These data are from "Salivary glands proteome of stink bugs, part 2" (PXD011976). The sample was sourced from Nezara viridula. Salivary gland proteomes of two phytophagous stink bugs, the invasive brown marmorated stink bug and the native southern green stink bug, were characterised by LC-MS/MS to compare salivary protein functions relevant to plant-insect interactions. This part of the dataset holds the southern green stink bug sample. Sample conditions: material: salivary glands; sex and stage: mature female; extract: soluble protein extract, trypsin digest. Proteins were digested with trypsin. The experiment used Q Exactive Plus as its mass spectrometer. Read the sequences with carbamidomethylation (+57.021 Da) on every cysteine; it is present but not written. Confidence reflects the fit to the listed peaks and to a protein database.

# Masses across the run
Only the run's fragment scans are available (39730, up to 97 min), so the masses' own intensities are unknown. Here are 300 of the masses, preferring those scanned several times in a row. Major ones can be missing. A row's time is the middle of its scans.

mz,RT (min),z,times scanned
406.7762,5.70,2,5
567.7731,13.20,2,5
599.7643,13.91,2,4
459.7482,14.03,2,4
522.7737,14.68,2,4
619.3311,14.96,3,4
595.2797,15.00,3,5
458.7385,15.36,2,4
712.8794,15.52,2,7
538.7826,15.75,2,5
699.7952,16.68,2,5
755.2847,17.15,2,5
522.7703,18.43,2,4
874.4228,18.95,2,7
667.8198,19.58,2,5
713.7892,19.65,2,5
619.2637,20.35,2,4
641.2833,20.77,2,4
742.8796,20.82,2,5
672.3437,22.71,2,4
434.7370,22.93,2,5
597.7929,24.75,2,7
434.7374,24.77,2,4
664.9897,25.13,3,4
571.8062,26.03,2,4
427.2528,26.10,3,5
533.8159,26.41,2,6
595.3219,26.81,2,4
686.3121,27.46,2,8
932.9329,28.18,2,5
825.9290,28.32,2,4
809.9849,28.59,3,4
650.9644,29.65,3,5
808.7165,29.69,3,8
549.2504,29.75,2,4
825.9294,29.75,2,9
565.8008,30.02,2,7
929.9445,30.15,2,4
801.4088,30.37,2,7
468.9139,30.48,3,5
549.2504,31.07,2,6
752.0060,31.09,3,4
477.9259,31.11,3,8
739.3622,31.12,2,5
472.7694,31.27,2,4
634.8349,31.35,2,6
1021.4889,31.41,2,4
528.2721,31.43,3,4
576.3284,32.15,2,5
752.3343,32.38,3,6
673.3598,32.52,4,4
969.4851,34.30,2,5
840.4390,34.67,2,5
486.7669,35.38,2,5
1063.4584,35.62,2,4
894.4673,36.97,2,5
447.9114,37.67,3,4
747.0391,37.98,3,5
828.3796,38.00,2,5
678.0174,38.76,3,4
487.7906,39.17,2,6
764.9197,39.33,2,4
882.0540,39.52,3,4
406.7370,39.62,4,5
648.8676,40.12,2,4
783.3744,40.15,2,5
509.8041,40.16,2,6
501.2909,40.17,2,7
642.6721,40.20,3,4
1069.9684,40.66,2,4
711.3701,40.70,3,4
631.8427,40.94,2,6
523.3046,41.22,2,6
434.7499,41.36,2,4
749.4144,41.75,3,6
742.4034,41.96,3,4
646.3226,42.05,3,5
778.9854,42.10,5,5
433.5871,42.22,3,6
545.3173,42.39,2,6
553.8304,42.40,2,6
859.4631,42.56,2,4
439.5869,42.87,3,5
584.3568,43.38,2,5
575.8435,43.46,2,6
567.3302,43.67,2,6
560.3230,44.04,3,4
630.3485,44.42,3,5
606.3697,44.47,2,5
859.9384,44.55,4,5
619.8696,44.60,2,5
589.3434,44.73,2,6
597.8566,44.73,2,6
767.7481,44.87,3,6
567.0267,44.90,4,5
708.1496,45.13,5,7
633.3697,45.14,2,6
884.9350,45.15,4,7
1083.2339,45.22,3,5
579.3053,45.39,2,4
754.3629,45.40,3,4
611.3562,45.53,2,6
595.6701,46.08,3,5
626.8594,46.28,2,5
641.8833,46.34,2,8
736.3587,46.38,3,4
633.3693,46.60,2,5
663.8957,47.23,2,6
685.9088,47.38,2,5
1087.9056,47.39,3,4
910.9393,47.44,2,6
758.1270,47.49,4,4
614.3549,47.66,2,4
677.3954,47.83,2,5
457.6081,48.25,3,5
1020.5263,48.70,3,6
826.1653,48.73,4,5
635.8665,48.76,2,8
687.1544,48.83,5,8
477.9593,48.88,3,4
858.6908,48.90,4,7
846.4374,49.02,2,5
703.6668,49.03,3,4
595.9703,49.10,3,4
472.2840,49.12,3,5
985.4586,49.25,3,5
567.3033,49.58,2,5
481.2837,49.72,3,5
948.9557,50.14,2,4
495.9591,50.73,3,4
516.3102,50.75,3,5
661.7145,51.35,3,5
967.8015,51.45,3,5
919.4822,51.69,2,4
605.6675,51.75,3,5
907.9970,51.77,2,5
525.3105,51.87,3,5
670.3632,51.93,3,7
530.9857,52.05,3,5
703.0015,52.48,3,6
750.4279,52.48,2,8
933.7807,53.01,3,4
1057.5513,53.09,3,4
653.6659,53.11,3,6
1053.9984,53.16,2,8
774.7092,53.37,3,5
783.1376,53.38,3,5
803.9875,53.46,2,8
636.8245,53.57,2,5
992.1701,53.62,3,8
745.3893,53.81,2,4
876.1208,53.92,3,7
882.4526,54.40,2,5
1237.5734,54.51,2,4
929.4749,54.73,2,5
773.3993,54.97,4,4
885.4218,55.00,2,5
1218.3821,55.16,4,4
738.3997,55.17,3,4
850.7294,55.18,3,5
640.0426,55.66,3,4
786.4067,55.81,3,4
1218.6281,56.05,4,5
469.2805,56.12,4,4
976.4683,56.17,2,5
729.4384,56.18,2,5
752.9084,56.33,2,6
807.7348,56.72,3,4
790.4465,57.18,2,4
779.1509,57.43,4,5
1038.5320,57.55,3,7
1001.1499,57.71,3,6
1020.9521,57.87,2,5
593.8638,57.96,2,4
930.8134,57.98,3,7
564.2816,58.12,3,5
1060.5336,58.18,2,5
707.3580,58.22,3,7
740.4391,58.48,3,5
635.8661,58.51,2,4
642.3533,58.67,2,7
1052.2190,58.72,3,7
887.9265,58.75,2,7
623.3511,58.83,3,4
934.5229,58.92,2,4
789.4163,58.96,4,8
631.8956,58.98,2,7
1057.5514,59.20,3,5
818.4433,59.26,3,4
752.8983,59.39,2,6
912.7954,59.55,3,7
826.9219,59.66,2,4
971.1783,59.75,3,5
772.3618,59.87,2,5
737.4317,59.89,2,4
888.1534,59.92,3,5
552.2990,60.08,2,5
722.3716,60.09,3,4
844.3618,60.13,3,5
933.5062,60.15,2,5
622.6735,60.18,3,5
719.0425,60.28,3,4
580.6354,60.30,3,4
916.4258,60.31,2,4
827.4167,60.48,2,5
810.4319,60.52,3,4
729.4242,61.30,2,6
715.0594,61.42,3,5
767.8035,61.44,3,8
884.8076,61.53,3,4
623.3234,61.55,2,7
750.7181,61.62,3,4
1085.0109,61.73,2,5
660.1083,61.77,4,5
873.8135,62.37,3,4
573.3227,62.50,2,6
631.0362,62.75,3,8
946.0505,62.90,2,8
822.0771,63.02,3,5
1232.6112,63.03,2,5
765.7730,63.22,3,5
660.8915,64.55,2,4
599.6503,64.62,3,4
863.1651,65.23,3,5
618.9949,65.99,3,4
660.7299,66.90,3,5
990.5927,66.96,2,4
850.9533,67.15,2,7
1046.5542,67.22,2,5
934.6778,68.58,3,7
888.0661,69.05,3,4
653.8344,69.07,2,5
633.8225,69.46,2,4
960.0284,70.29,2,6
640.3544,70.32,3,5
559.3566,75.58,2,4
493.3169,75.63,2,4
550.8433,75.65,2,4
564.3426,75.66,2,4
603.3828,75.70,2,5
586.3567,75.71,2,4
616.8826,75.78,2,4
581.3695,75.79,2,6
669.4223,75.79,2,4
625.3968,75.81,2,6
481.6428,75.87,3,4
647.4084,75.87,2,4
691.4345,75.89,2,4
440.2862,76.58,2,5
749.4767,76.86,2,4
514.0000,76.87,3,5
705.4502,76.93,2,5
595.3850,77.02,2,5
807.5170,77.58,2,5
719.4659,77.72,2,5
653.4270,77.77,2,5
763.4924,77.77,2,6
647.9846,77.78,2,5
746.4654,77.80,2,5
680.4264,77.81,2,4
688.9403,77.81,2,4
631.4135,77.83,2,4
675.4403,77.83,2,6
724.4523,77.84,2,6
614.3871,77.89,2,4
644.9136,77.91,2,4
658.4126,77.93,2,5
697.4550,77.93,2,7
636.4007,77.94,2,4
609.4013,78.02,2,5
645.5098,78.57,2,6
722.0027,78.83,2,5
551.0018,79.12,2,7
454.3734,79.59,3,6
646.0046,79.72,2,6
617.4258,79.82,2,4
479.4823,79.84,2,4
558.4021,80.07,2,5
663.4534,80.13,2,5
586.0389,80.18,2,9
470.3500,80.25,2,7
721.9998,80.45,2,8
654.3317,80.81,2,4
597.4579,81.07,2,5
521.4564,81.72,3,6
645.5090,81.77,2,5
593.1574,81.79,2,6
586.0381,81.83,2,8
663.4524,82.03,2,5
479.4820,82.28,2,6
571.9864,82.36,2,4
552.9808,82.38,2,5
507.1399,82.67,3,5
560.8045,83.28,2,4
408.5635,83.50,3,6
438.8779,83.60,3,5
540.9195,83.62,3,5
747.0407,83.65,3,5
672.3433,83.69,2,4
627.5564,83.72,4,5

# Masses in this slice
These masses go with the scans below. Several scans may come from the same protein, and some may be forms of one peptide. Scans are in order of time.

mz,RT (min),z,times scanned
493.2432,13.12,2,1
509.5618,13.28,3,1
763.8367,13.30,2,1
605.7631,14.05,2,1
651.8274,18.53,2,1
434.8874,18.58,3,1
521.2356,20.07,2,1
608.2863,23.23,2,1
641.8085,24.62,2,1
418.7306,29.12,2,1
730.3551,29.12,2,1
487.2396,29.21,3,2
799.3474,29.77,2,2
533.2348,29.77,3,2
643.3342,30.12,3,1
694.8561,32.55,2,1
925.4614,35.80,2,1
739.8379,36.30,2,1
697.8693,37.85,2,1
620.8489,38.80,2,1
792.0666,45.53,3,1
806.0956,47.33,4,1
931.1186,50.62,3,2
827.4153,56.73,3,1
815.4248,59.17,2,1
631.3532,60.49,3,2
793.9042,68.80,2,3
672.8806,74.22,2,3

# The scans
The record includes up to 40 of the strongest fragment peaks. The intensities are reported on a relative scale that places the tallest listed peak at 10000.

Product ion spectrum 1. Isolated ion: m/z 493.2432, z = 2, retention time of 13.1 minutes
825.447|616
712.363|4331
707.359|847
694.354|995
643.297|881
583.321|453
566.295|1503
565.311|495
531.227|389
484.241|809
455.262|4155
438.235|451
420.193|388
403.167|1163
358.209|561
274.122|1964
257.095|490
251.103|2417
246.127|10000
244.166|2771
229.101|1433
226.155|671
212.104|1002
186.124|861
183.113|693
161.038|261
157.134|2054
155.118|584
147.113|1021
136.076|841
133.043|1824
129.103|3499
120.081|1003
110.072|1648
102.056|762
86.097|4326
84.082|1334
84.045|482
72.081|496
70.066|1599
Hits:
- CLEQPNPK, probability 0.99
Source protein: SUMO-activating enzyme subunit (NEZAVI_LOCUS9651, A0A9P0MRG1)
Identified fragments: y_1 at 147.113, y_2 at 244.166, y_3 at 358.209, y_4 at 455.262, y_5 at 583.321, y_6 at 712.363, y_7 at 825.447, b_2 at 274.122, b_3 at 403.167, b_4 at 531.227, y_1-H2O at 129.103, y_2-H2O at 226.155, y_4-NH3 at 438.235, y_5-NH3 at 566.295, y_6-H2O at 694.354, a_1 at 133.043, a_2 at 246.127, precursor-H2O++ at 484.241, internal PN at 212.104, imm P at 70.066, imm E-H2O at 84.045, imm K-NH3 at 84.082, imm L/I at 86.097, imm E at 102.056

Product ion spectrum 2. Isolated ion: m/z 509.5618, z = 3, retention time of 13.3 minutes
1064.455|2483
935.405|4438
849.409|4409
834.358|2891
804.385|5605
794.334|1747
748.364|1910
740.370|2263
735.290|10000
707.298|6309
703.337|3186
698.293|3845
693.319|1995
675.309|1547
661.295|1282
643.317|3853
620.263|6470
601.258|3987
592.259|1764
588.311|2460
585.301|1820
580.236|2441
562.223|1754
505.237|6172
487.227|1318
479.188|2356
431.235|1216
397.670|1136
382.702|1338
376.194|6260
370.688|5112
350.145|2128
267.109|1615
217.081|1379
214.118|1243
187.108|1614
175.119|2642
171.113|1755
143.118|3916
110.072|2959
Hits:
- IPDHETVDDESNR, probability 0.99
Source protein: Ataxin-2 C-terminal domain-containing protein (NEZAVI_LOCUS3983, A0A9P0H3U5)
Identified fragments: y_1 at 175.119, y_3 at 376.194, y_4 at 505.237, y_5 at 620.263, y_6 at 735.290, y_7 at 834.358, y_8 at 935.405, y_9 at 1064.455, y_10++ at 601.258, y_12++ at 707.298, b_6 at 693.319, y_4-H2O at 487.227, y_12-H2O++ at 698.293, b_6-H2O at 675.309, internal ES at 217.081, internal HE at 267.109, internal PDH at 350.145, internal PDHE at 479.188, internal PDHET at 580.236, imm H at 110.072
Probably co-isolated: GGVTDQDVAR [z=2] - b_3 at 214.118, y_5 at 588.311, y_6 at 703.337, y_7 at 804.385

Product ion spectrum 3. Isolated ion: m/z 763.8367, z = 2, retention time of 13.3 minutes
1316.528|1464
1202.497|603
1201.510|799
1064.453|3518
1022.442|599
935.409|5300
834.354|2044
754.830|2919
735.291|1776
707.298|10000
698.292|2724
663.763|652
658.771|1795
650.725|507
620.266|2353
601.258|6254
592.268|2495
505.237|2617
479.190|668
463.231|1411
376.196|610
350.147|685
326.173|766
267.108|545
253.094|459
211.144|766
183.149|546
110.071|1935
The same neutral mass as scan 2, at another charge and at about the same time. The peaks in common include scan 2's y_4, y_5, y_6, y_7, y_8, y_9, y_10++ and y_12++.
Hits:
- IPDHETVDDESNR, probability 0.99
Source protein: Ataxin-2 C-terminal domain-containing protein (NEZAVI_LOCUS3983, A0A9P0H3U5)
Identified fragments: y_3 at 376.196, y_4 at 505.237, y_5 at 620.266, y_6 at 735.291, y_7 at 834.354, y_8 at 935.409, y_9 at 1064.453, y_10 at 1201.510, y_10++ at 601.258, y_11 at 1316.528, y_11++ at 658.771, y_12++ at 707.298, b_2 at 211.144, b_3 at 326.173, b_4 at 463.231, b_5 at 592.268, b_9 at 1022.442, y_12-H2O++ at 698.292, a_2 at 183.149, precursor-H2O++ at 754.830, internal DH at 253.094, internal HE at 267.108, internal PDH at 350.147, internal PDHE at 479.190, imm H at 110.071

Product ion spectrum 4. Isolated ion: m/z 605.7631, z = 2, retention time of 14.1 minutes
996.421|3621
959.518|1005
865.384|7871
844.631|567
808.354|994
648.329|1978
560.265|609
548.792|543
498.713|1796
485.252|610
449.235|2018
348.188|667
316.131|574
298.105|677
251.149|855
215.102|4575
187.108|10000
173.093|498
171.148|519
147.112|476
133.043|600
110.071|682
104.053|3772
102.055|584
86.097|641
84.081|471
Hits:
- DVMGCAQTGSGK, probability 0.99
Source protein: RNA helicase (NEZAVI_LOCUS12644, A0A9P0HLG1)
Identified fragments: y_1 at 147.112, y_4 at 348.188, y_5 at 449.235, y_7 at 648.329, y_8 at 808.354, y_9 at 865.384, y_10 at 996.421, y_10++ at 498.713, b_2 at 215.102, y_6-NH3 at 560.265, a_2 at 187.108, imm K-NH3 at 84.081, imm M at 104.053, imm C(cam) at 133.043

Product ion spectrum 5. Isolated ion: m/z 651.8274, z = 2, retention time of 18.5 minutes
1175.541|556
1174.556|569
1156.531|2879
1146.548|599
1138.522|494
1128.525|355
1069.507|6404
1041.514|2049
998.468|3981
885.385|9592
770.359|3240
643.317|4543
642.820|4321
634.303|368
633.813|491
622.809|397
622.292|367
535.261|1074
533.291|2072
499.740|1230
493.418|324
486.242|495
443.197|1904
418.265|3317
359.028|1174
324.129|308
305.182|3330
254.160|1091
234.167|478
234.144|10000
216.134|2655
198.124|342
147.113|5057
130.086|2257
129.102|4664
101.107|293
Hits:
- RPQCLDDLASK, probability 0.99
Source protein: Uncharacterized protein (NEZAVI_LOCUS6972, A0A9P0H7W1)
Identified fragments: y_1 at 147.113, y_2 at 234.144, y_3 at 305.182, y_4 at 418.265, y_5 at 533.291, y_10 at 1146.548, b_2 at 254.160, b_6 at 770.359, b_7 at 885.385, b_7++ at 443.197, b_8 at 998.468, b_8++ at 499.740, b_9 at 1069.507, b_9++ at 535.261, b_10 at 1156.531, y_1-H2O at 129.102, y_1-NH3 at 130.086, y_2-H2O at 216.134, y_10-H2O at 1128.525, b_10-H2O at 1138.522, a_9 at 1041.514, precursor-H2O++ at 642.820, precursor-NH3++ at 643.317, imm K at 101.107

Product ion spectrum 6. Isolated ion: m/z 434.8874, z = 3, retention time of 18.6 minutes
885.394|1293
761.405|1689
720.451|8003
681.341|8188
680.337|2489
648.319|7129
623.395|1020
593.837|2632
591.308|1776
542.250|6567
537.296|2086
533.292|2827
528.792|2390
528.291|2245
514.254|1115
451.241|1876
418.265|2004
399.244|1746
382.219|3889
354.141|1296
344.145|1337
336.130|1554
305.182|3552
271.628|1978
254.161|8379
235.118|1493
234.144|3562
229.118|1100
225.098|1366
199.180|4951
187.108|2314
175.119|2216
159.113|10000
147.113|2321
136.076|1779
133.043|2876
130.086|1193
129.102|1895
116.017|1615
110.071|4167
Same neutral mass as scan 5, in a different charge state and at about the same time. Recurring here: that scan's b_2, b_7, y_1, y_2, y_3, y_4 and y_5.
Hits:
- RPQCLDDLASK, probability 0.99
Source protein: Uncharacterized protein (NEZAVI_LOCUS6972, A0A9P0H7W1)
Identified fragments: y_1 at 147.113, y_2 at 234.144, y_3 at 305.182, y_4 at 418.265, y_5 at 533.292, y_6 at 648.319, y_7 at 761.405, b_2 at 254.161, b_3 at 382.219, b_4 at 542.250, b_4++ at 271.628, b_7 at 885.394, y_1-H2O at 129.102, y_1-NH3 at 130.086, a_4 at 514.254, internal LDD at 344.145, imm C(cam) at 133.043

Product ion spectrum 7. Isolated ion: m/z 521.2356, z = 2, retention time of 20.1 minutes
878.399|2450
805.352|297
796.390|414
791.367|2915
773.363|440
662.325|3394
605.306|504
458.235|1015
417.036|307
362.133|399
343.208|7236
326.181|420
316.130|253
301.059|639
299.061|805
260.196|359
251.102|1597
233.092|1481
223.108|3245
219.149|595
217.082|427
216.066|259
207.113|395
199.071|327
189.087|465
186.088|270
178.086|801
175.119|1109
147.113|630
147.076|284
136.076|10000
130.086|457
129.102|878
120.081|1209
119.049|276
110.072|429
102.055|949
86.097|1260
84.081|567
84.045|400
Hits:
- YSEGFDPAR, probability 0.99
Source protein: NADH dehydrogenase [ubiquinone] 1 alpha subcomplex subunit 10, mitochondrial (NEZAVI_LOCUS2606, A0A9P0E4N9)
Identified fragments: y_1 at 175.119, y_3 at 343.208, y_4 at 458.235, y_5 at 605.306, y_6 at 662.325, y_7 at 791.367, y_8 at 878.399, b_2 at 251.102, y_3-NH3 at 326.181, y_7-H2O at 773.363, b_2-H2O at 233.092, b_3-H2O at 362.133, a_2 at 223.108, internal SE-CO at 189.087, internal SE-H2O at 199.071, internal SE at 217.082, imm E-H2O at 84.045, imm E at 102.055, imm F at 120.081, imm Y at 136.076

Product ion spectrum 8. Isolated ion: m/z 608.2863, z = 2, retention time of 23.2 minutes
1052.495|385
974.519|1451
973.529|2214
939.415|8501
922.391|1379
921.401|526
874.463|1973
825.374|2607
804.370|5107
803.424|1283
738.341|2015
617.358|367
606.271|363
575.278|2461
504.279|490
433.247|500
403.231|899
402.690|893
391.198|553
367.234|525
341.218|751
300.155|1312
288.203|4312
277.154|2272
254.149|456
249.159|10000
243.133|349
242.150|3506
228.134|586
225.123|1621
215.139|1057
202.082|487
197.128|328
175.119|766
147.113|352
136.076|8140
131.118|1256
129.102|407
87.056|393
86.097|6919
Hits:
- YINSYGDDLR, probability 0.99
Source protein: NADH dehydrogenase [ubiquinone] 1 alpha subcomplex subunit 10, mitochondrial (NEZAVI_LOCUS2606, A0A9P0E4N9)
Identified fragments: y_1 at 175.119, y_2 at 288.203, y_3 at 403.231, y_5 at 575.278, y_6 at 738.341, y_7 at 825.374, y_8 at 939.415, y_9 at 1052.495, b_2 at 277.154, b_3 at 391.198, y_8-H2O at 921.401, y_8-NH3 at 922.391, a_2 at 249.159, internal NS at 202.082, internal IN at 228.134, imm L/I at 86.097, imm N at 87.056, imm Y at 136.076
Probably co-isolated: LQVAGEIASQAK [z=2] - y_1 at 147.113, b_2 at 242.150, b_3 at 341.218, y_5 at 504.279, y_6 at 617.358, y_8 at 803.424, y_9 at 874.463, y_10 at 973.529

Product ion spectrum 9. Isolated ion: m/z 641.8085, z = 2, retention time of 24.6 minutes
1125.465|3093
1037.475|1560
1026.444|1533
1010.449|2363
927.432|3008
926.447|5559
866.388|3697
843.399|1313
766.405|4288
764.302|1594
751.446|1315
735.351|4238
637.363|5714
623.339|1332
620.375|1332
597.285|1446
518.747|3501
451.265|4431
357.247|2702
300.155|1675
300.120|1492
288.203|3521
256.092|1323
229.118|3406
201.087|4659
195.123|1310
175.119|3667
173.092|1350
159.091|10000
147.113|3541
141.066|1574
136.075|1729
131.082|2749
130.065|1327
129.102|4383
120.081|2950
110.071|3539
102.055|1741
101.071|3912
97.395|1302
Hits:
- LDQCESVYLR, probability 0.99
Source protein: SUMO-activating enzyme subunit (NEZAVI_LOCUS9651, A0A9P0MRG1)
Identified fragments: y_1 at 175.119, y_2 at 288.203, y_3 at 451.265, y_5 at 637.363, y_6 at 766.405, y_7 at 926.447, b_2 at 229.118, y_8-NH3 at 1037.475, y_8-H2O++ at 518.747, imm Q at 101.071, imm E at 102.055, imm Y at 136.075

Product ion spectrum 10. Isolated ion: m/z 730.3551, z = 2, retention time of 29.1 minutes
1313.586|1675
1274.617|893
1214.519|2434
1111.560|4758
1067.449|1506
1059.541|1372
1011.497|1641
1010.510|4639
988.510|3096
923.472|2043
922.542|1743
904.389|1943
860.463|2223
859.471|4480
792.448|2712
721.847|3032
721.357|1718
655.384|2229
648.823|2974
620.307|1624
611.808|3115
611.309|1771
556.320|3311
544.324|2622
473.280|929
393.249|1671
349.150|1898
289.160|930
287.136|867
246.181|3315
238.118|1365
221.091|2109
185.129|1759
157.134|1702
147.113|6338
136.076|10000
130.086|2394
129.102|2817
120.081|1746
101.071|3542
Hits:
- YGQTSMHVYFVK, probability 0.99
Source protein: Uncharacterized protein (NEZAVI_LOCUS6972, A0A9P0H7W1)
Identified fragments: y_1 at 147.113, y_2 at 246.181, y_3 at 393.249, y_4 at 556.320, y_5 at 655.384, y_6 at 792.448, y_7 at 923.472, y_8 at 1010.510, y_9 at 1111.560, y_10++ at 620.307, y_11++ at 648.823, b_2 at 221.091, b_3 at 349.150, b_8 at 904.389, b_9 at 1067.449, b_10 at 1214.519, b_11 at 1313.586, y_1-H2O at 129.102, y_1-NH3 at 130.086, y_10-H2O++ at 611.309, y_10-NH3++ at 611.808, precursor-H2O++ at 721.357, precursor-NH3++ at 721.847, internal GQT at 287.136, imm Q at 101.071, imm F at 120.081, imm Y at 136.076

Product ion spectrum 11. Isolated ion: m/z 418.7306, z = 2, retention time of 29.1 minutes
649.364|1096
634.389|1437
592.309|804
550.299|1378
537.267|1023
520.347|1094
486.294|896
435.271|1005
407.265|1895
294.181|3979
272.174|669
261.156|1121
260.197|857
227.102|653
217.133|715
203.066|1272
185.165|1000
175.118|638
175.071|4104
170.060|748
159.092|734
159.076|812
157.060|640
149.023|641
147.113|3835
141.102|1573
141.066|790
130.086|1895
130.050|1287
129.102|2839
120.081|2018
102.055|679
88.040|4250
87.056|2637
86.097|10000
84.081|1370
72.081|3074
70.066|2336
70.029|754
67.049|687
Hits:
- DSNLLFK, probability 0.90
Source protein: NADH dehydrogenase [ubiquinone] 1 alpha subcomplex subunit 10, mitochondrial (NEZAVI_LOCUS2606, A0A9P0E4N9)
Identified fragments: y_1 at 147.113, y_2 at 294.181, y_3 at 407.265, y_4 at 520.347, y_5 at 634.389, b_2 at 203.066, y_1-H2O at 129.102, y_1-NH3 at 130.086, a_1 at 88.040, a_2 at 175.071, imm K-NH3 at 84.081, imm L/I at 86.097, imm N at 87.056, imm F at 120.081

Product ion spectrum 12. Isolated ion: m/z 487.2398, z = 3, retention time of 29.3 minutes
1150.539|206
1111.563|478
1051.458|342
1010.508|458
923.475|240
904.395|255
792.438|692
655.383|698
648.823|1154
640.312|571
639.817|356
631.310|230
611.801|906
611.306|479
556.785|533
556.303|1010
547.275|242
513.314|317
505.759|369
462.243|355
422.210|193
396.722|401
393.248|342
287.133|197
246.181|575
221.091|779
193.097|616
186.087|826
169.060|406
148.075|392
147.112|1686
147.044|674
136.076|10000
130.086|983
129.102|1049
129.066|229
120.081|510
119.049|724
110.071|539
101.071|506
Same neutral mass as scan 10, in a different charge state and at about the same time. Shared peaks include that scan's y_2, y_3, y_5, y_6, y_7, y_8, y_9 and y_11++.
Hits:
- YGQTSMHVYFVK, probability 0.99
Source protein: Uncharacterized protein (NEZAVI_LOCUS6972, A0A9P0H7W1)
Identified fragments: y_1 at 147.112, y_2 at 246.181, y_3 at 393.248, y_5 at 655.383, y_6 at 792.438, y_6++ at 396.722, y_7 at 923.475, y_7++ at 462.243, y_8 at 1010.508, y_8++ at 505.759, y_9 at 1111.563, y_11++ at 648.823, b_2 at 221.091, b_8 at 904.395, y_1-H2O at 129.102, y_1-NH3 at 130.086, y_9-H2O++ at 547.275, y_10-H2O++ at 611.306, y_10-NH3++ at 611.801, y_11-H2O++ at 639.817, y_11-NH3++ at 640.312, a_2 at 193.097, internal GQ at 186.087, internal GQT at 287.133, imm Q at 101.071, imm H at 110.071, imm F at 120.081, imm Y at 136.076

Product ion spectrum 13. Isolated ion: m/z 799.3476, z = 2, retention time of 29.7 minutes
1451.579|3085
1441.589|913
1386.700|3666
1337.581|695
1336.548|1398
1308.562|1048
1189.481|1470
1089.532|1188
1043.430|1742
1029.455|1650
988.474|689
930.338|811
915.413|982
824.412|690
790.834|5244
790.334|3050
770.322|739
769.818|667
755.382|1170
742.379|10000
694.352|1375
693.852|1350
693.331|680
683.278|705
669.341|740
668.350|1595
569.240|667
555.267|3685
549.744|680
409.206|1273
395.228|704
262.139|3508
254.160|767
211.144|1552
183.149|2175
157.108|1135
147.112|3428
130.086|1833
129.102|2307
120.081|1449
Hits:
- RPWDISCNCFDK, probability 0.99
Source protein: Uncharacterized protein (NEZAVI_LOCUS6972, A0A9P0H7W1)
Identified fragments: y_1 at 147.112, y_2 at 262.139, y_3 at 409.206, y_4 at 569.240, y_5 at 683.278, y_7 at 930.338, y_8 at 1043.430, y_11 at 1441.589, b_2 at 254.160, b_4 at 555.267, b_5 at 668.350, b_6 at 755.382, b_7 at 915.413, b_8 at 1029.455, b_9 at 1189.481, b_10 at 1336.548, b_11 at 1451.579, y_1-H2O at 129.102, y_1-NH3 at 130.086, a_10 at 1308.562, precursor-H2O++ at 790.334, precursor-NH3++ at 790.834, imm F at 120.081
Probably co-isolated: IPPSIHQFSQSLDK [z=2] - b_2 at 211.144, b_4 at 395.228, y_7 at 824.412, y_9 at 1089.532, y_12 at 1386.700

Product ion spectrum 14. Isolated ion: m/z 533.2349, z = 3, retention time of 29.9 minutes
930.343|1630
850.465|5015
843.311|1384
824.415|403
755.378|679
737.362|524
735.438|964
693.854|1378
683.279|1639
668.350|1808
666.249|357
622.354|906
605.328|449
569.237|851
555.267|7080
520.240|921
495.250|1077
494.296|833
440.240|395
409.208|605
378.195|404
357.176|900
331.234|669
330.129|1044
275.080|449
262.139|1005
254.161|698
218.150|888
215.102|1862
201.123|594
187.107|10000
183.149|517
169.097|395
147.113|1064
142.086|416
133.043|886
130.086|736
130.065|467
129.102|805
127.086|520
Same neutral mass as scan 13, in a different charge state and at about the same time. The peaks in common include that scan's b_5, b_6, y_1, y_2, y_3, y_4, y_5 and y_7.
Hits:
- RPWDISCNCFDK, probability 0.99
Source protein: Uncharacterized protein (NEZAVI_LOCUS6972, A0A9P0H7W1)
Identified fragments: y_1 at 147.113, y_2 at 262.139, y_3 at 409.208, y_4 at 569.237, y_5 at 683.279, y_6 at 843.311, y_7 at 930.343, b_2 at 254.161, b_3 at 440.240, b_4 at 555.267, b_5 at 668.350, b_6 at 755.378, b_6++ at 378.195, y_1-H2O at 129.102, y_1-NH3 at 130.086, y_5-NH3 at 666.249, imm C(cam) at 133.043

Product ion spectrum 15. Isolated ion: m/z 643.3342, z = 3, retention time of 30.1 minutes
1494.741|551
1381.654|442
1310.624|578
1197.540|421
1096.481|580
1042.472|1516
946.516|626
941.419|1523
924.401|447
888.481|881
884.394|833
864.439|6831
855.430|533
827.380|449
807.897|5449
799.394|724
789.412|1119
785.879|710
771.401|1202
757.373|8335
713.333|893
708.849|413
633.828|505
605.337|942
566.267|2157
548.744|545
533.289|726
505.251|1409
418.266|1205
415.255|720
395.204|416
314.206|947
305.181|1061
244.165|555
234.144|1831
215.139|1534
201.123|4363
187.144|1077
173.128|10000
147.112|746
Compared with scan 6, this peptide measures about 625.34 Da heavier. Recurring here: that scan's y_1, y_2, y_3, y_4 and y_5.
Hits:
- SIITPNRPQCLDDLASK, probability 0.99
Source protein: Uncharacterized protein (NEZAVI_LOCUS6972, A0A9P0H7W1)
Identified fragments: y_1 at 147.112, y_2 at 234.144, y_3 at 305.181, y_4 at 418.266, y_5 at 533.289, y_12++ at 708.849, y_13++ at 757.373, y_14++ at 807.897, y_15++ at 864.439, b_2 at 201.123, b_3 at 314.206, b_4 at 415.255, y_15-H2O++ at 855.430, a_2 at 173.128, internal IT-CO at 187.144, internal IT at 215.139

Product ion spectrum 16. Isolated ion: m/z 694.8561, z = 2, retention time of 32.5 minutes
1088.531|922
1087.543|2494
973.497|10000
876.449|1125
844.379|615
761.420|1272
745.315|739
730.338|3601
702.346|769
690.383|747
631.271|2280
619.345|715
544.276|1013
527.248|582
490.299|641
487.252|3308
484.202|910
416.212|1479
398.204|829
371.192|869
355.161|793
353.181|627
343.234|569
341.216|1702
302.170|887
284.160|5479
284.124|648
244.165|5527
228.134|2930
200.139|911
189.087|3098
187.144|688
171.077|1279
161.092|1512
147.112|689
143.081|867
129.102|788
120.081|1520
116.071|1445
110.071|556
Hits:
- STLNPDAAEFVPK, probability 0.99
Source protein: Ataxin-2 C-terminal domain-containing protein (NEZAVI_LOCUS3983, A0A9P0H3U5)
Identified fragments: y_1 at 147.112, y_2 at 244.165, y_3 at 343.234, y_4 at 490.299, y_5 at 619.345, y_6 at 690.383, y_7 at 761.420, y_8 at 876.449, y_9 at 973.497, y_9++ at 487.252, y_10 at 1087.543, y_10++ at 544.276, b_2 at 189.087, b_3 at 302.170, b_4 at 416.212, y_1-H2O at 129.102, b_2-H2O at 171.077, b_3-H2O at 284.160, b_4-H2O at 398.204, a_2 at 161.092, internal AA at 143.081, internal LN-CO at 200.139, internal LN at 228.134, internal PDA at 284.124, internal PDAA at 355.161, internal PDAAE at 484.202, internal PDAAEF at 631.271, imm F at 120.081

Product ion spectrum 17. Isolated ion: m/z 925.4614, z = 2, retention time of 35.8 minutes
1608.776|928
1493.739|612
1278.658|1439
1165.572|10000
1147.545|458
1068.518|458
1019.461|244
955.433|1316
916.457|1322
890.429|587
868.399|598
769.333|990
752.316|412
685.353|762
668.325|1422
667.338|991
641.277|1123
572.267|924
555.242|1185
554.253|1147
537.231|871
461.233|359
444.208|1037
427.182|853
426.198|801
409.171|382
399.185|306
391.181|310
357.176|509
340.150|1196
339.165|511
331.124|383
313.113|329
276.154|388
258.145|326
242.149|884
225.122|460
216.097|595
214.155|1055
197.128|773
Hits:
- QLDSQLPLSVQSYDEK, probability 0.99
Source protein: NADH dehydrogenase [ubiquinone] 1 alpha subcomplex subunit 10, mitochondrial (NEZAVI_LOCUS2606, A0A9P0E4N9)
Identified fragments: y_2 at 276.154, y_3 at 391.181, y_5 at 641.277, y_6 at 769.333, y_7 at 868.399, y_8 at 955.433, y_9 at 1068.518, y_10 at 1165.572, y_11 at 1278.658, y_13 at 1493.739, y_14 at 1608.776, b_2 at 242.149, b_3 at 357.176, b_4 at 444.208, b_5 at 572.267, b_6 at 685.353, y_2-H2O at 258.145, y_6-NH3 at 752.316, b_2-NH3 at 225.122, b_3-H2O at 339.165, b_3-NH3 at 340.150, b_4-H2O at 426.198, b_4-NH3 at 427.182, b_5-NH3 at 555.242, b_6-H2O at 667.338, b_6-NH3 at 668.325, a_2 at 214.155, precursor-H2O++ at 916.457, internal SQ at 216.097, internal DSQ-H2O at 313.113, internal DSQ at 331.124

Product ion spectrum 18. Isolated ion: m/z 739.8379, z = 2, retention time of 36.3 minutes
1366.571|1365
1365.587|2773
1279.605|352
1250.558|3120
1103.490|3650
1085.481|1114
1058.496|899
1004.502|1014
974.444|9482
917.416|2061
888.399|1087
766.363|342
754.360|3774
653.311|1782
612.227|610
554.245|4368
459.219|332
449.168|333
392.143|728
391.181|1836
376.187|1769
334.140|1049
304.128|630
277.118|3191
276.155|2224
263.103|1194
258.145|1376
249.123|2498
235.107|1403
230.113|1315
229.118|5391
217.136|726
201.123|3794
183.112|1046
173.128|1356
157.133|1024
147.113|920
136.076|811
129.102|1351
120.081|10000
Hits:
- IDFEGYTVYDEK, probability 0.99
Source protein: NADH dehydrogenase [ubiquinone] 1 alpha subcomplex subunit 10, mitochondrial (NEZAVI_LOCUS2606, A0A9P0E4N9)
Identified fragments: y_1 at 147.113, y_2 at 276.155, y_3 at 391.181, y_4 at 554.245, y_5 at 653.311, y_6 at 754.360, y_7 at 917.416, y_7++ at 459.219, y_8 at 974.444, y_9 at 1103.490, y_10 at 1250.558, y_11 at 1365.587, b_2 at 229.118, b_3 at 376.187, y_1-H2O at 129.102, y_2-H2O at 258.145, y_9-H2O at 1085.481, a_2 at 201.123, internal DF-CO at 235.107, internal FE-CO at 249.123, internal DF at 263.103, internal FE at 277.118, internal FEG at 334.140, internal DFE at 392.143, internal DFEG at 449.168, imm F at 120.081, imm Y at 136.076

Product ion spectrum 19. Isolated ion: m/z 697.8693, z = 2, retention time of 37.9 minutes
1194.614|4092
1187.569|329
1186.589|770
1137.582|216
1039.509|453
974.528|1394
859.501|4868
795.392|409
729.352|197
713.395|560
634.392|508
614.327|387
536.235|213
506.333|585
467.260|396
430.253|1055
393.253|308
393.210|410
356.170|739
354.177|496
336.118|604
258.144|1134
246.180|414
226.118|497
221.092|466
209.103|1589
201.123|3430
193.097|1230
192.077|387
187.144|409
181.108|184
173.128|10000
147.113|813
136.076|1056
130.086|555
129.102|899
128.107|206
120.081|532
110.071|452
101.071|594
Hits:
- TVGYDPQQLFVK, probability 0.99
Source protein: SUMO-activating enzyme subunit (NEZAVI_LOCUS9651, A0A9P0MRG1)
Identified fragments: y_1 at 147.113, y_2 at 246.180, y_3 at 393.253, y_4 at 506.333, y_5 at 634.392, y_7 at 859.501, y_7++ at 430.253, y_8 at 974.528, y_9 at 1137.582, y_10 at 1194.614, b_2 at 201.123, b_3 at 258.144, b_5 at 536.235, y_1-H2O at 129.102, y_1-NH3 at 130.086, a_2 at 173.128, internal GY-CO at 193.097, internal GY at 221.092, internal PQ at 226.118, internal GYD at 336.118, internal PQQ at 354.177, internal PQQL at 467.260, internal PQQLF at 614.327, internal PQQLFV at 713.395, imm Q at 101.071, imm F at 120.081, imm Y at 136.076

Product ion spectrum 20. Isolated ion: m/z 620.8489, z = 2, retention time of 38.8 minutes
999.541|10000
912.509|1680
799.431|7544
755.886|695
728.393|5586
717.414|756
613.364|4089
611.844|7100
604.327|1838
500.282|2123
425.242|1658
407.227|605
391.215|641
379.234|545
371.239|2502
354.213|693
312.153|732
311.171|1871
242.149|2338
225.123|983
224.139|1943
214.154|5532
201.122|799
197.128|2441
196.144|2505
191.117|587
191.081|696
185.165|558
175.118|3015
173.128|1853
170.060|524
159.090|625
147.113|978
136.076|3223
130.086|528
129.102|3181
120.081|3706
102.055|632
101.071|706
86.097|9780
Hits:
- QLSLADIEPVR, probability 0.99
Source protein: Longin domain-containing protein (NEZAVI_LOCUS15797, A0A9P0HSG9)
Identified fragments: y_1 at 175.118, y_3 at 371.239, y_4 at 500.282, y_5 at 613.364, y_6 at 728.393, y_7 at 799.431, y_8 at 912.509, y_9 at 999.541, b_2 at 242.149, y_3-NH3 at 354.213, y_7-H2O++ at 391.215, b_2-H2O at 224.139, b_2-NH3 at 225.123, b_3-H2O at 311.171, b_3-NH3 at 312.153, b_4-NH3 at 425.242, a_1 at 101.071, a_2 at 214.154, precursor-H2O++ at 611.844, internal LS-CO at 173.128, internal PV at 197.128, internal LS at 201.122, imm L/I at 86.097, imm E at 102.055

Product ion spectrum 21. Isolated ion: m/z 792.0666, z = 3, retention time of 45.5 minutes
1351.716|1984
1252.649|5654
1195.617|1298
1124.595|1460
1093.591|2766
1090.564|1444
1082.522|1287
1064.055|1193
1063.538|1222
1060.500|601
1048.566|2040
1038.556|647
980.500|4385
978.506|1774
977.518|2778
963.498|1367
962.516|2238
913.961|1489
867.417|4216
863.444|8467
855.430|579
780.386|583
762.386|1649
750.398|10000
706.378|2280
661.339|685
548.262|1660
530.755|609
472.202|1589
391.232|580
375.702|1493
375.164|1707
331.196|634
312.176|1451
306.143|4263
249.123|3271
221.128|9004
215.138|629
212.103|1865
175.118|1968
Hits:
- TFGLETPNYVGFANLPNQVHR, probability 0.99
Source protein: Septin-type G domain-containing protein (NEZAVI_LOCUS3700, A0A9P0EAM5)
Identified fragments: y_1 at 175.118, y_2 at 312.176, y_6 at 750.398, y_6++ at 375.702, y_8 at 977.518, y_9 at 1048.566, y_10 at 1195.617, y_11 at 1252.649, y_12 at 1351.716, y_15++ at 863.444, y_16++ at 913.961, y_19++ at 1063.538, b_2 at 249.123, b_3 at 306.143, b_5 at 548.262, a_2 at 221.128, internal PN at 212.103, internal PNY at 375.164

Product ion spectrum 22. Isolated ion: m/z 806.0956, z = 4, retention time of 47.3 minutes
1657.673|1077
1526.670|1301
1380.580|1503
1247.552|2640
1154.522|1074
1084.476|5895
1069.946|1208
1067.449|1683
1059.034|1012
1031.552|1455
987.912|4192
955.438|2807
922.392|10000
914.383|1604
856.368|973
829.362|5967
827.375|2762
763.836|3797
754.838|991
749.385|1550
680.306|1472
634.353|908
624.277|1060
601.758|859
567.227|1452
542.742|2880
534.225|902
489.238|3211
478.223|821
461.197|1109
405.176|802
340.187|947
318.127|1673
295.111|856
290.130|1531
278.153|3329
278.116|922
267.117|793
Hits:
- NNSNHIFQEYMWMENEEEFDKEVMK, probability 0.99
Source protein: Ataxin-2 C-terminal domain-containing protein (NEZAVI_LOCUS3983, A0A9P0H3U5)
Identified fragments: y_2 at 278.153, y_5 at 634.353, y_6 at 749.385, y_9 at 1154.522, y_12 at 1526.670, y_12++ at 763.836, y_13++ at 829.362, y_14++ at 922.392, y_15++ at 987.912, b_5 at 567.227, b_6 at 680.306, b_7 at 827.375, b_8 at 955.438, b_8++ at 478.223, b_9 at 1084.476, b_9++ at 542.742, b_10 at 1247.552, b_10++ at 624.277, y_4-NH3 at 489.238, y_11-NH3 at 1380.580, y_12-H2O++ at 754.838, b_9-NH3 at 1067.449, b_9-NH3++ at 534.225, internal YM-CO at 267.117, internal MW-CO at 290.130, internal YM at 295.111, internal MW at 318.127, internal FQE at 405.176

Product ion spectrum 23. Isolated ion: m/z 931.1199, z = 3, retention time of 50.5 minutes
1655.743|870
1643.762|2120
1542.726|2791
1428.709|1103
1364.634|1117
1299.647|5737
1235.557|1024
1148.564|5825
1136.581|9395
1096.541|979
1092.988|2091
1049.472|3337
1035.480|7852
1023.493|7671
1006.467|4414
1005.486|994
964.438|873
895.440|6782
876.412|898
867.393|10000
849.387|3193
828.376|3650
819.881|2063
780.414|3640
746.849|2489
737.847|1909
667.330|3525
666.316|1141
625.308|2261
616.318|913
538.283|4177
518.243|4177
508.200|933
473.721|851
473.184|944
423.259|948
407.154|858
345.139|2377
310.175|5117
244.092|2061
Hits:
- ALSHEQNSPALTDQYLQDLEDIYK, probability 0.99
Source protein: NADH dehydrogenase [ubiquinone] 1 alpha subcomplex subunit 10, mitochondrial (NEZAVI_LOCUS2606, A0A9P0E4N9)
Identified fragments: y_2 at 310.175, y_3 at 423.259, y_4 at 538.283, y_5 at 667.330, y_6 at 780.414, y_7 at 895.440, y_8 at 1023.493, y_9 at 1136.581, y_10 at 1299.647, y_12 at 1542.726, y_13 at 1643.762, b_6 at 666.316, b_8 at 867.393, b_9 at 964.438, b_10 at 1035.480, b_10++ at 518.243, b_11 at 1148.564, b_12++ at 625.308, b_13 at 1364.634, b_14++ at 746.849, b_15 at 1655.743, b_15++ at 828.376, b_18++ at 1006.467, y_8-H2O at 1005.486, b_8-H2O at 849.387, b_9-H2O++ at 473.721, b_14-H2O++ at 737.847, b_15-NH3++ at 819.881, b_16-NH3++ at 876.412, internal DQ at 244.092, internal TDQ at 345.139, internal DQY at 407.154, internal DLED at 473.184, internal TDQY at 508.200

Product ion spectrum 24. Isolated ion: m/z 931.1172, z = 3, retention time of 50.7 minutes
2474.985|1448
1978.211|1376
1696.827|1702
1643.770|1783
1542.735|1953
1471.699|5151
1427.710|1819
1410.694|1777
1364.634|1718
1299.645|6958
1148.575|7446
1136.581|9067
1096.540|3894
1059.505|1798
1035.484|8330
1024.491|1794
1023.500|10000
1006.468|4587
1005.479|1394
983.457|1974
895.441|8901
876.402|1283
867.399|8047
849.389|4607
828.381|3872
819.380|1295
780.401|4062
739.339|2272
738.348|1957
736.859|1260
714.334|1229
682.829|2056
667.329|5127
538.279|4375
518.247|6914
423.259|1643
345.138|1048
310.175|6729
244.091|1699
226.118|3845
Same precursor as scan 23 and at about the same time. Recurring here: scan 23's y_5, y_6, y_7, y_8, y_9, y_10, y_12 and y_13.
Hits:
- ALSHEQNSPALTDQYLQDLEDIYK, probability 0.99
Source protein: NADH dehydrogenase [ubiquinone] 1 alpha subcomplex subunit 10, mitochondrial (NEZAVI_LOCUS2606, A0A9P0E4N9)
Identified fragments: y_2 at 310.175, y_3 at 423.259, y_4 at 538.279, y_5 at 667.329, y_6 at 780.401, y_7 at 895.441, y_8 at 1023.500, y_9 at 1136.581, y_10 at 1299.645, y_11 at 1427.710, y_12 at 1542.735, y_13 at 1643.770, b_8 at 867.399, b_10 at 1035.484, b_10++ at 518.247, b_11 at 1148.575, b_13 at 1364.634, b_13++ at 682.829, b_15++ at 828.381, b_18++ at 1006.468, y_8-H2O at 1005.479, y_11-NH3 at 1410.694, b_8-H2O at 849.389, b_14-NH3++ at 738.348, b_15-H2O++ at 819.380, b_16-NH3++ at 876.402, internal DQ at 244.091, internal TDQ at 345.138

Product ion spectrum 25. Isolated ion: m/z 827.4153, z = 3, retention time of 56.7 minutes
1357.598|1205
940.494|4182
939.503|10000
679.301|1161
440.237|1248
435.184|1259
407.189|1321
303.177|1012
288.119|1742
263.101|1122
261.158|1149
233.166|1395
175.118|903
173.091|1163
Hits:
- TADFIAAFLSENNFPTTSIHGAR, probability 0.90
Source protein: RNA helicase (NEZAVI_LOCUS12644, A0A9P0HLG1)
Identified fragments: y_1 at 175.118, y_3 at 303.177, y_4 at 440.237, y_9 at 939.503, b_2 at 173.091, b_3 at 288.119, b_4 at 435.184, a_4 at 407.189, internal FI-CO at 233.166, internal FI at 261.158, internal DF at 263.101

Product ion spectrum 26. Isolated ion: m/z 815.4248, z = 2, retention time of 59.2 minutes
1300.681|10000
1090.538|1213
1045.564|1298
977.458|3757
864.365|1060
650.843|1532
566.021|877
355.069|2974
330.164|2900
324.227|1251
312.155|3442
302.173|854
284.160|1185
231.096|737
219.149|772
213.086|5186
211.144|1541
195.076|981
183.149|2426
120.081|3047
Hits:
- (+42.01)-STVPLILEDVEMGGK, probability 0.90
Source protein: Uncharacterized protein (NEZAVI_LOCUS12762, A0A9P0HMA8)
Identified fragments: y_8 at 864.365, y_9 at 977.458, y_10 at 1090.538, y_12 at 1300.681, y_12++ at 650.843, b_2 at 231.096, b_3 at 330.164, b_2-H2O at 213.086, b_3-H2O at 312.155, a_3 at 302.173, internal PL-CO at 183.149, internal PL at 211.144, internal PLI at 324.227

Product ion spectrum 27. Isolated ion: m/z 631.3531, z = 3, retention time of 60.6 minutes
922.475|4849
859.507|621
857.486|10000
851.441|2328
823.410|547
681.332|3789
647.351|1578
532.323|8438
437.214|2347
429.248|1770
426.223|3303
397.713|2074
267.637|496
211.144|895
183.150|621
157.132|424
Hits:
- HAEVPFLGAIPIDPLFR, probability 0.99
Source protein: deoxyribose-phosphate aldolase (NEZAVI_LOCUS11232, A0A9P0HI82)
Identified fragments: y_4 at 532.323, y_5 at 647.351, y_7 at 857.486, y_7++ at 429.248, b_4 at 437.214, b_5++ at 267.637, b_6 at 681.332, b_7++ at 397.713, b_8 at 851.441, b_8++ at 426.223, b_9 at 922.475, internal IP-CO at 183.150, internal IP at 211.144

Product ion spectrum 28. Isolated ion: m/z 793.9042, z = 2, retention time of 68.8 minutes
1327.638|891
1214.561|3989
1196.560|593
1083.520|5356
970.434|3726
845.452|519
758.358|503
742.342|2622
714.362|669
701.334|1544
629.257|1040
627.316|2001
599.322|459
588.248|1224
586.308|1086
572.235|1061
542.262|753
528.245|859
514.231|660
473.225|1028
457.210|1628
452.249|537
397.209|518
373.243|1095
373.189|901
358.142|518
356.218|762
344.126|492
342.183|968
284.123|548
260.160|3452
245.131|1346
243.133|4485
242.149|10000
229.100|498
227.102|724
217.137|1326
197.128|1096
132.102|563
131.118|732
Hits: no reliable match

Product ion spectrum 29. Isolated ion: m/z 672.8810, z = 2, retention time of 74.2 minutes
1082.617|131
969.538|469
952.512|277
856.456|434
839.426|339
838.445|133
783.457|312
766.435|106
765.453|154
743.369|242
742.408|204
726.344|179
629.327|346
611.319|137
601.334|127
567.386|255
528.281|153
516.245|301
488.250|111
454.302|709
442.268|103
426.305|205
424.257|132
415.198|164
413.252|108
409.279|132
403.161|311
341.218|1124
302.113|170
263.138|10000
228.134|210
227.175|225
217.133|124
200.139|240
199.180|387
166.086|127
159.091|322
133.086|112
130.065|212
Hits:
- LINILTDWIPF, probability 0.99
Source protein: Uncharacterized protein (NEZAVI_LOCUS6972, A0A9P0H7W1)
Identified fragments: y_1 at 166.086, y_2 at 263.138, b_2 at 227.175, b_3 at 341.218, b_4 at 454.302, b_5 at 567.386, b_7 at 783.457, b_8 at 969.538, b_9 at 1082.617, b_7-H2O at 765.453, b_7-NH3 at 766.435, b_8-NH3 at 952.512, a_2 at 199.180, a_4 at 426.305, internal IN-CO at 200.139, internal IN at 228.134, internal DW at 302.113, internal TDW at 403.161, internal DWI at 415.198, internal NILT at 442.268, internal LTDW at 516.245, imm W at 159.091

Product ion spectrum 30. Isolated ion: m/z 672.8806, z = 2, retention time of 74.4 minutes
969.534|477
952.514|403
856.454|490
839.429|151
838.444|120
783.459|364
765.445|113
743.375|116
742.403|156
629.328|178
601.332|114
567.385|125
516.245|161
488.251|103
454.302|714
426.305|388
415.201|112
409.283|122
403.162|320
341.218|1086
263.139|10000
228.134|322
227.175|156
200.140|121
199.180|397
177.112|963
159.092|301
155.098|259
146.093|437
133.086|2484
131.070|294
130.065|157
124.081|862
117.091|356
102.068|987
The same precursor as scan 29 and at about the same time. The peaks in common include scan 29's b_2, b_3, b_4, b_5, b_7, b_8 and y_2.
Hits:
- LINILTDWIPF, probability 0.99
Source protein: Uncharacterized protein (NEZAVI_LOCUS6972, A0A9P0H7W1)
Identified fragments: y_2 at 263.139, b_2 at 227.175, b_3 at 341.218, b_4 at 454.302, b_5 at 567.385, b_7 at 783.459, b_8 at 969.534, b_7-H2O at 765.445, b_8-NH3 at 952.514, a_2 at 199.180, a_4 at 426.305, internal IN-CO at 200.140, internal IN at 228.134, internal TDW at 403.162, internal LTDW at 516.245, imm W at 159.092

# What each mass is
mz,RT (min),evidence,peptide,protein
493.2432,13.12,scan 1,CLEQPNPK,SUMO-activating enzyme subunit (A0A9P0MRG1)
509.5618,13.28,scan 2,IPDHETVDDESNR,Ataxin-2 C-terminal domain-containing protein (A0A9P0H3U5)
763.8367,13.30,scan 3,IPDHETVDDESNR,Ataxin-2 C-terminal domain-containing protein (A0A9P0H3U5)
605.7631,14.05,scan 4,DVMGCAQTGSGK,RNA helicase (A0A9P0HLG1)
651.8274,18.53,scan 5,RPQCLDDLASK,Uncharacterized protein (A0A9P0H7W1)
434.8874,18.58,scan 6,RPQCLDDLASK,Uncharacterized protein (A0A9P0H7W1)
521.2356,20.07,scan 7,YSEGFDPAR,"NADH dehydrogenase [ubiquinone] 1 alpha subcomplex subunit 10, mitochondrial (A0A9P0E4N9)"
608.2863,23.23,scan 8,YINSYGDDLR,"NADH dehydrogenase [ubiquinone] 1 alpha subcomplex subunit 10, mitochondrial (A0A9P0E4N9)"
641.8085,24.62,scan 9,LDQCESVYLR,SUMO-activating enzyme subunit (A0A9P0MRG1)
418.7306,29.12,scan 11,DSNLLFK,"NADH dehydrogenase [ubiquinone] 1 alpha subcomplex subunit 10, mitochondrial (A0A9P0E4N9)"
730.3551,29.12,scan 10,YGQTSMHVYFVK,Uncharacterized protein (A0A9P0H7W1)
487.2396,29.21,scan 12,YGQTSMHVYFVK,Uncharacterized protein (A0A9P0H7W1)
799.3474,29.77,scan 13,RPWDISCNCFDK,Uncharacterized protein (A0A9P0H7W1)
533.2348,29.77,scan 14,RPWDISCNCFDK,Uncharacterized protein (A0A9P0H7W1)
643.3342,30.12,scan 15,SIITPNRPQCLDDLASK,Uncharacterized protein (A0A9P0H7W1)
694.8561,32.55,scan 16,STLNPDAAEFVPK,Ataxin-2 C-terminal domain-containing protein (A0A9P0H3U5)
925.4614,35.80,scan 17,QLDSQLPLSVQSYDEK,"NADH dehydrogenase [ubiquinone] 1 alpha subcomplex subunit 10, mitochondrial (A0A9P0E4N9)"
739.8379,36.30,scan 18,IDFEGYTVYDEK,"NADH dehydrogenase [ubiquinone] 1 alpha subcomplex subunit 10, mitochondrial (A0A9P0E4N9)"
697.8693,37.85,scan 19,TVGYDPQQLFVK,SUMO-activating enzyme subunit (A0A9P0MRG1)
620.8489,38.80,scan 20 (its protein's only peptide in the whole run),QLSLADIEPVR,Longin domain-containing protein (A0A9P0HSG9) (rests on one peptide)
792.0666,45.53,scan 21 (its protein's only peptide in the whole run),TFGLETPNYVGFANLPNQVHR,Septin-type G domain-containing protein (A0A9P0EAM5) (rests on one peptide)
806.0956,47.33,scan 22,NNSNHIFQEYMWMENEEEFDKEVMK,Ataxin-2 C-terminal domain-containing protein (A0A9P0H3U5)
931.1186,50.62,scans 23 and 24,ALSHEQNSPALTDQYLQDLEDIYK,"NADH dehydrogenase [ubiquinone] 1 alpha subcomplex subunit 10, mitochondrial (A0A9P0E4N9)"
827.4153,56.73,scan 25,TADFIAAFLSENNFPTTSIHGAR,RNA helicase (A0A9P0HLG1)
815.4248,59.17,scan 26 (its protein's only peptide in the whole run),(+42.01)-STVPLILEDVEMGGK,Uncharacterized protein (A0A9P0HMA8) (rests on one peptide)
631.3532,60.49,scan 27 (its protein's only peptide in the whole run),HAEVPFLGAIPIDPLFR,deoxyribose-phosphate aldolase (A0A9P0HI82) (rests on one peptide)
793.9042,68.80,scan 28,unknown,-
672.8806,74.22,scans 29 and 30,LINILTDWIPF,Uncharacterized protein (A0A9P0H7W1)

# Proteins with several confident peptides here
- Scans 1, 9 and 19: 3 peptides of SUMO-activating enzyme subunit (NEZAVI_LOCUS9651, A0A9P0MRG1). These scans cover residues 254-265, 412-421 and 436-443 of its 630 residues.
- Scans 2, 3, 16 and 22: 3 peptides of Ataxin-2 C-terminal domain-containing protein (NEZAVI_LOCUS3983, A0A9P0H3U5). These scans cover residues 3-15, 21-45 and 95-107 of its 110 residues.
- Scans 4 and 25: 2 peptides of RNA helicase (NEZAVI_LOCUS12644, A0A9P0HLG1). These scans cover residues 375-386 and 599-621 of its 767 residues.
- Scans 5, 6, 10, 12, 13, 14, 15, 29 and 30: 5 peptides of Uncharacterized protein (NEZAVI_LOCUS6972, A0A9P0H7W1). These scans cover residues 250-301 of its 301 residues.
- Scans 7, 8, 11, 17, 18, 23 and 24: 6 peptides of NADH dehydrogenase [ubiquinone] 1 alpha subcomplex subunit 10, mitochondrial (NEZAVI_LOCUS2606, A0A9P0E4N9). These scans cover residues 120-145, 250-273, 307-318 and 380-395 of its 404 residues.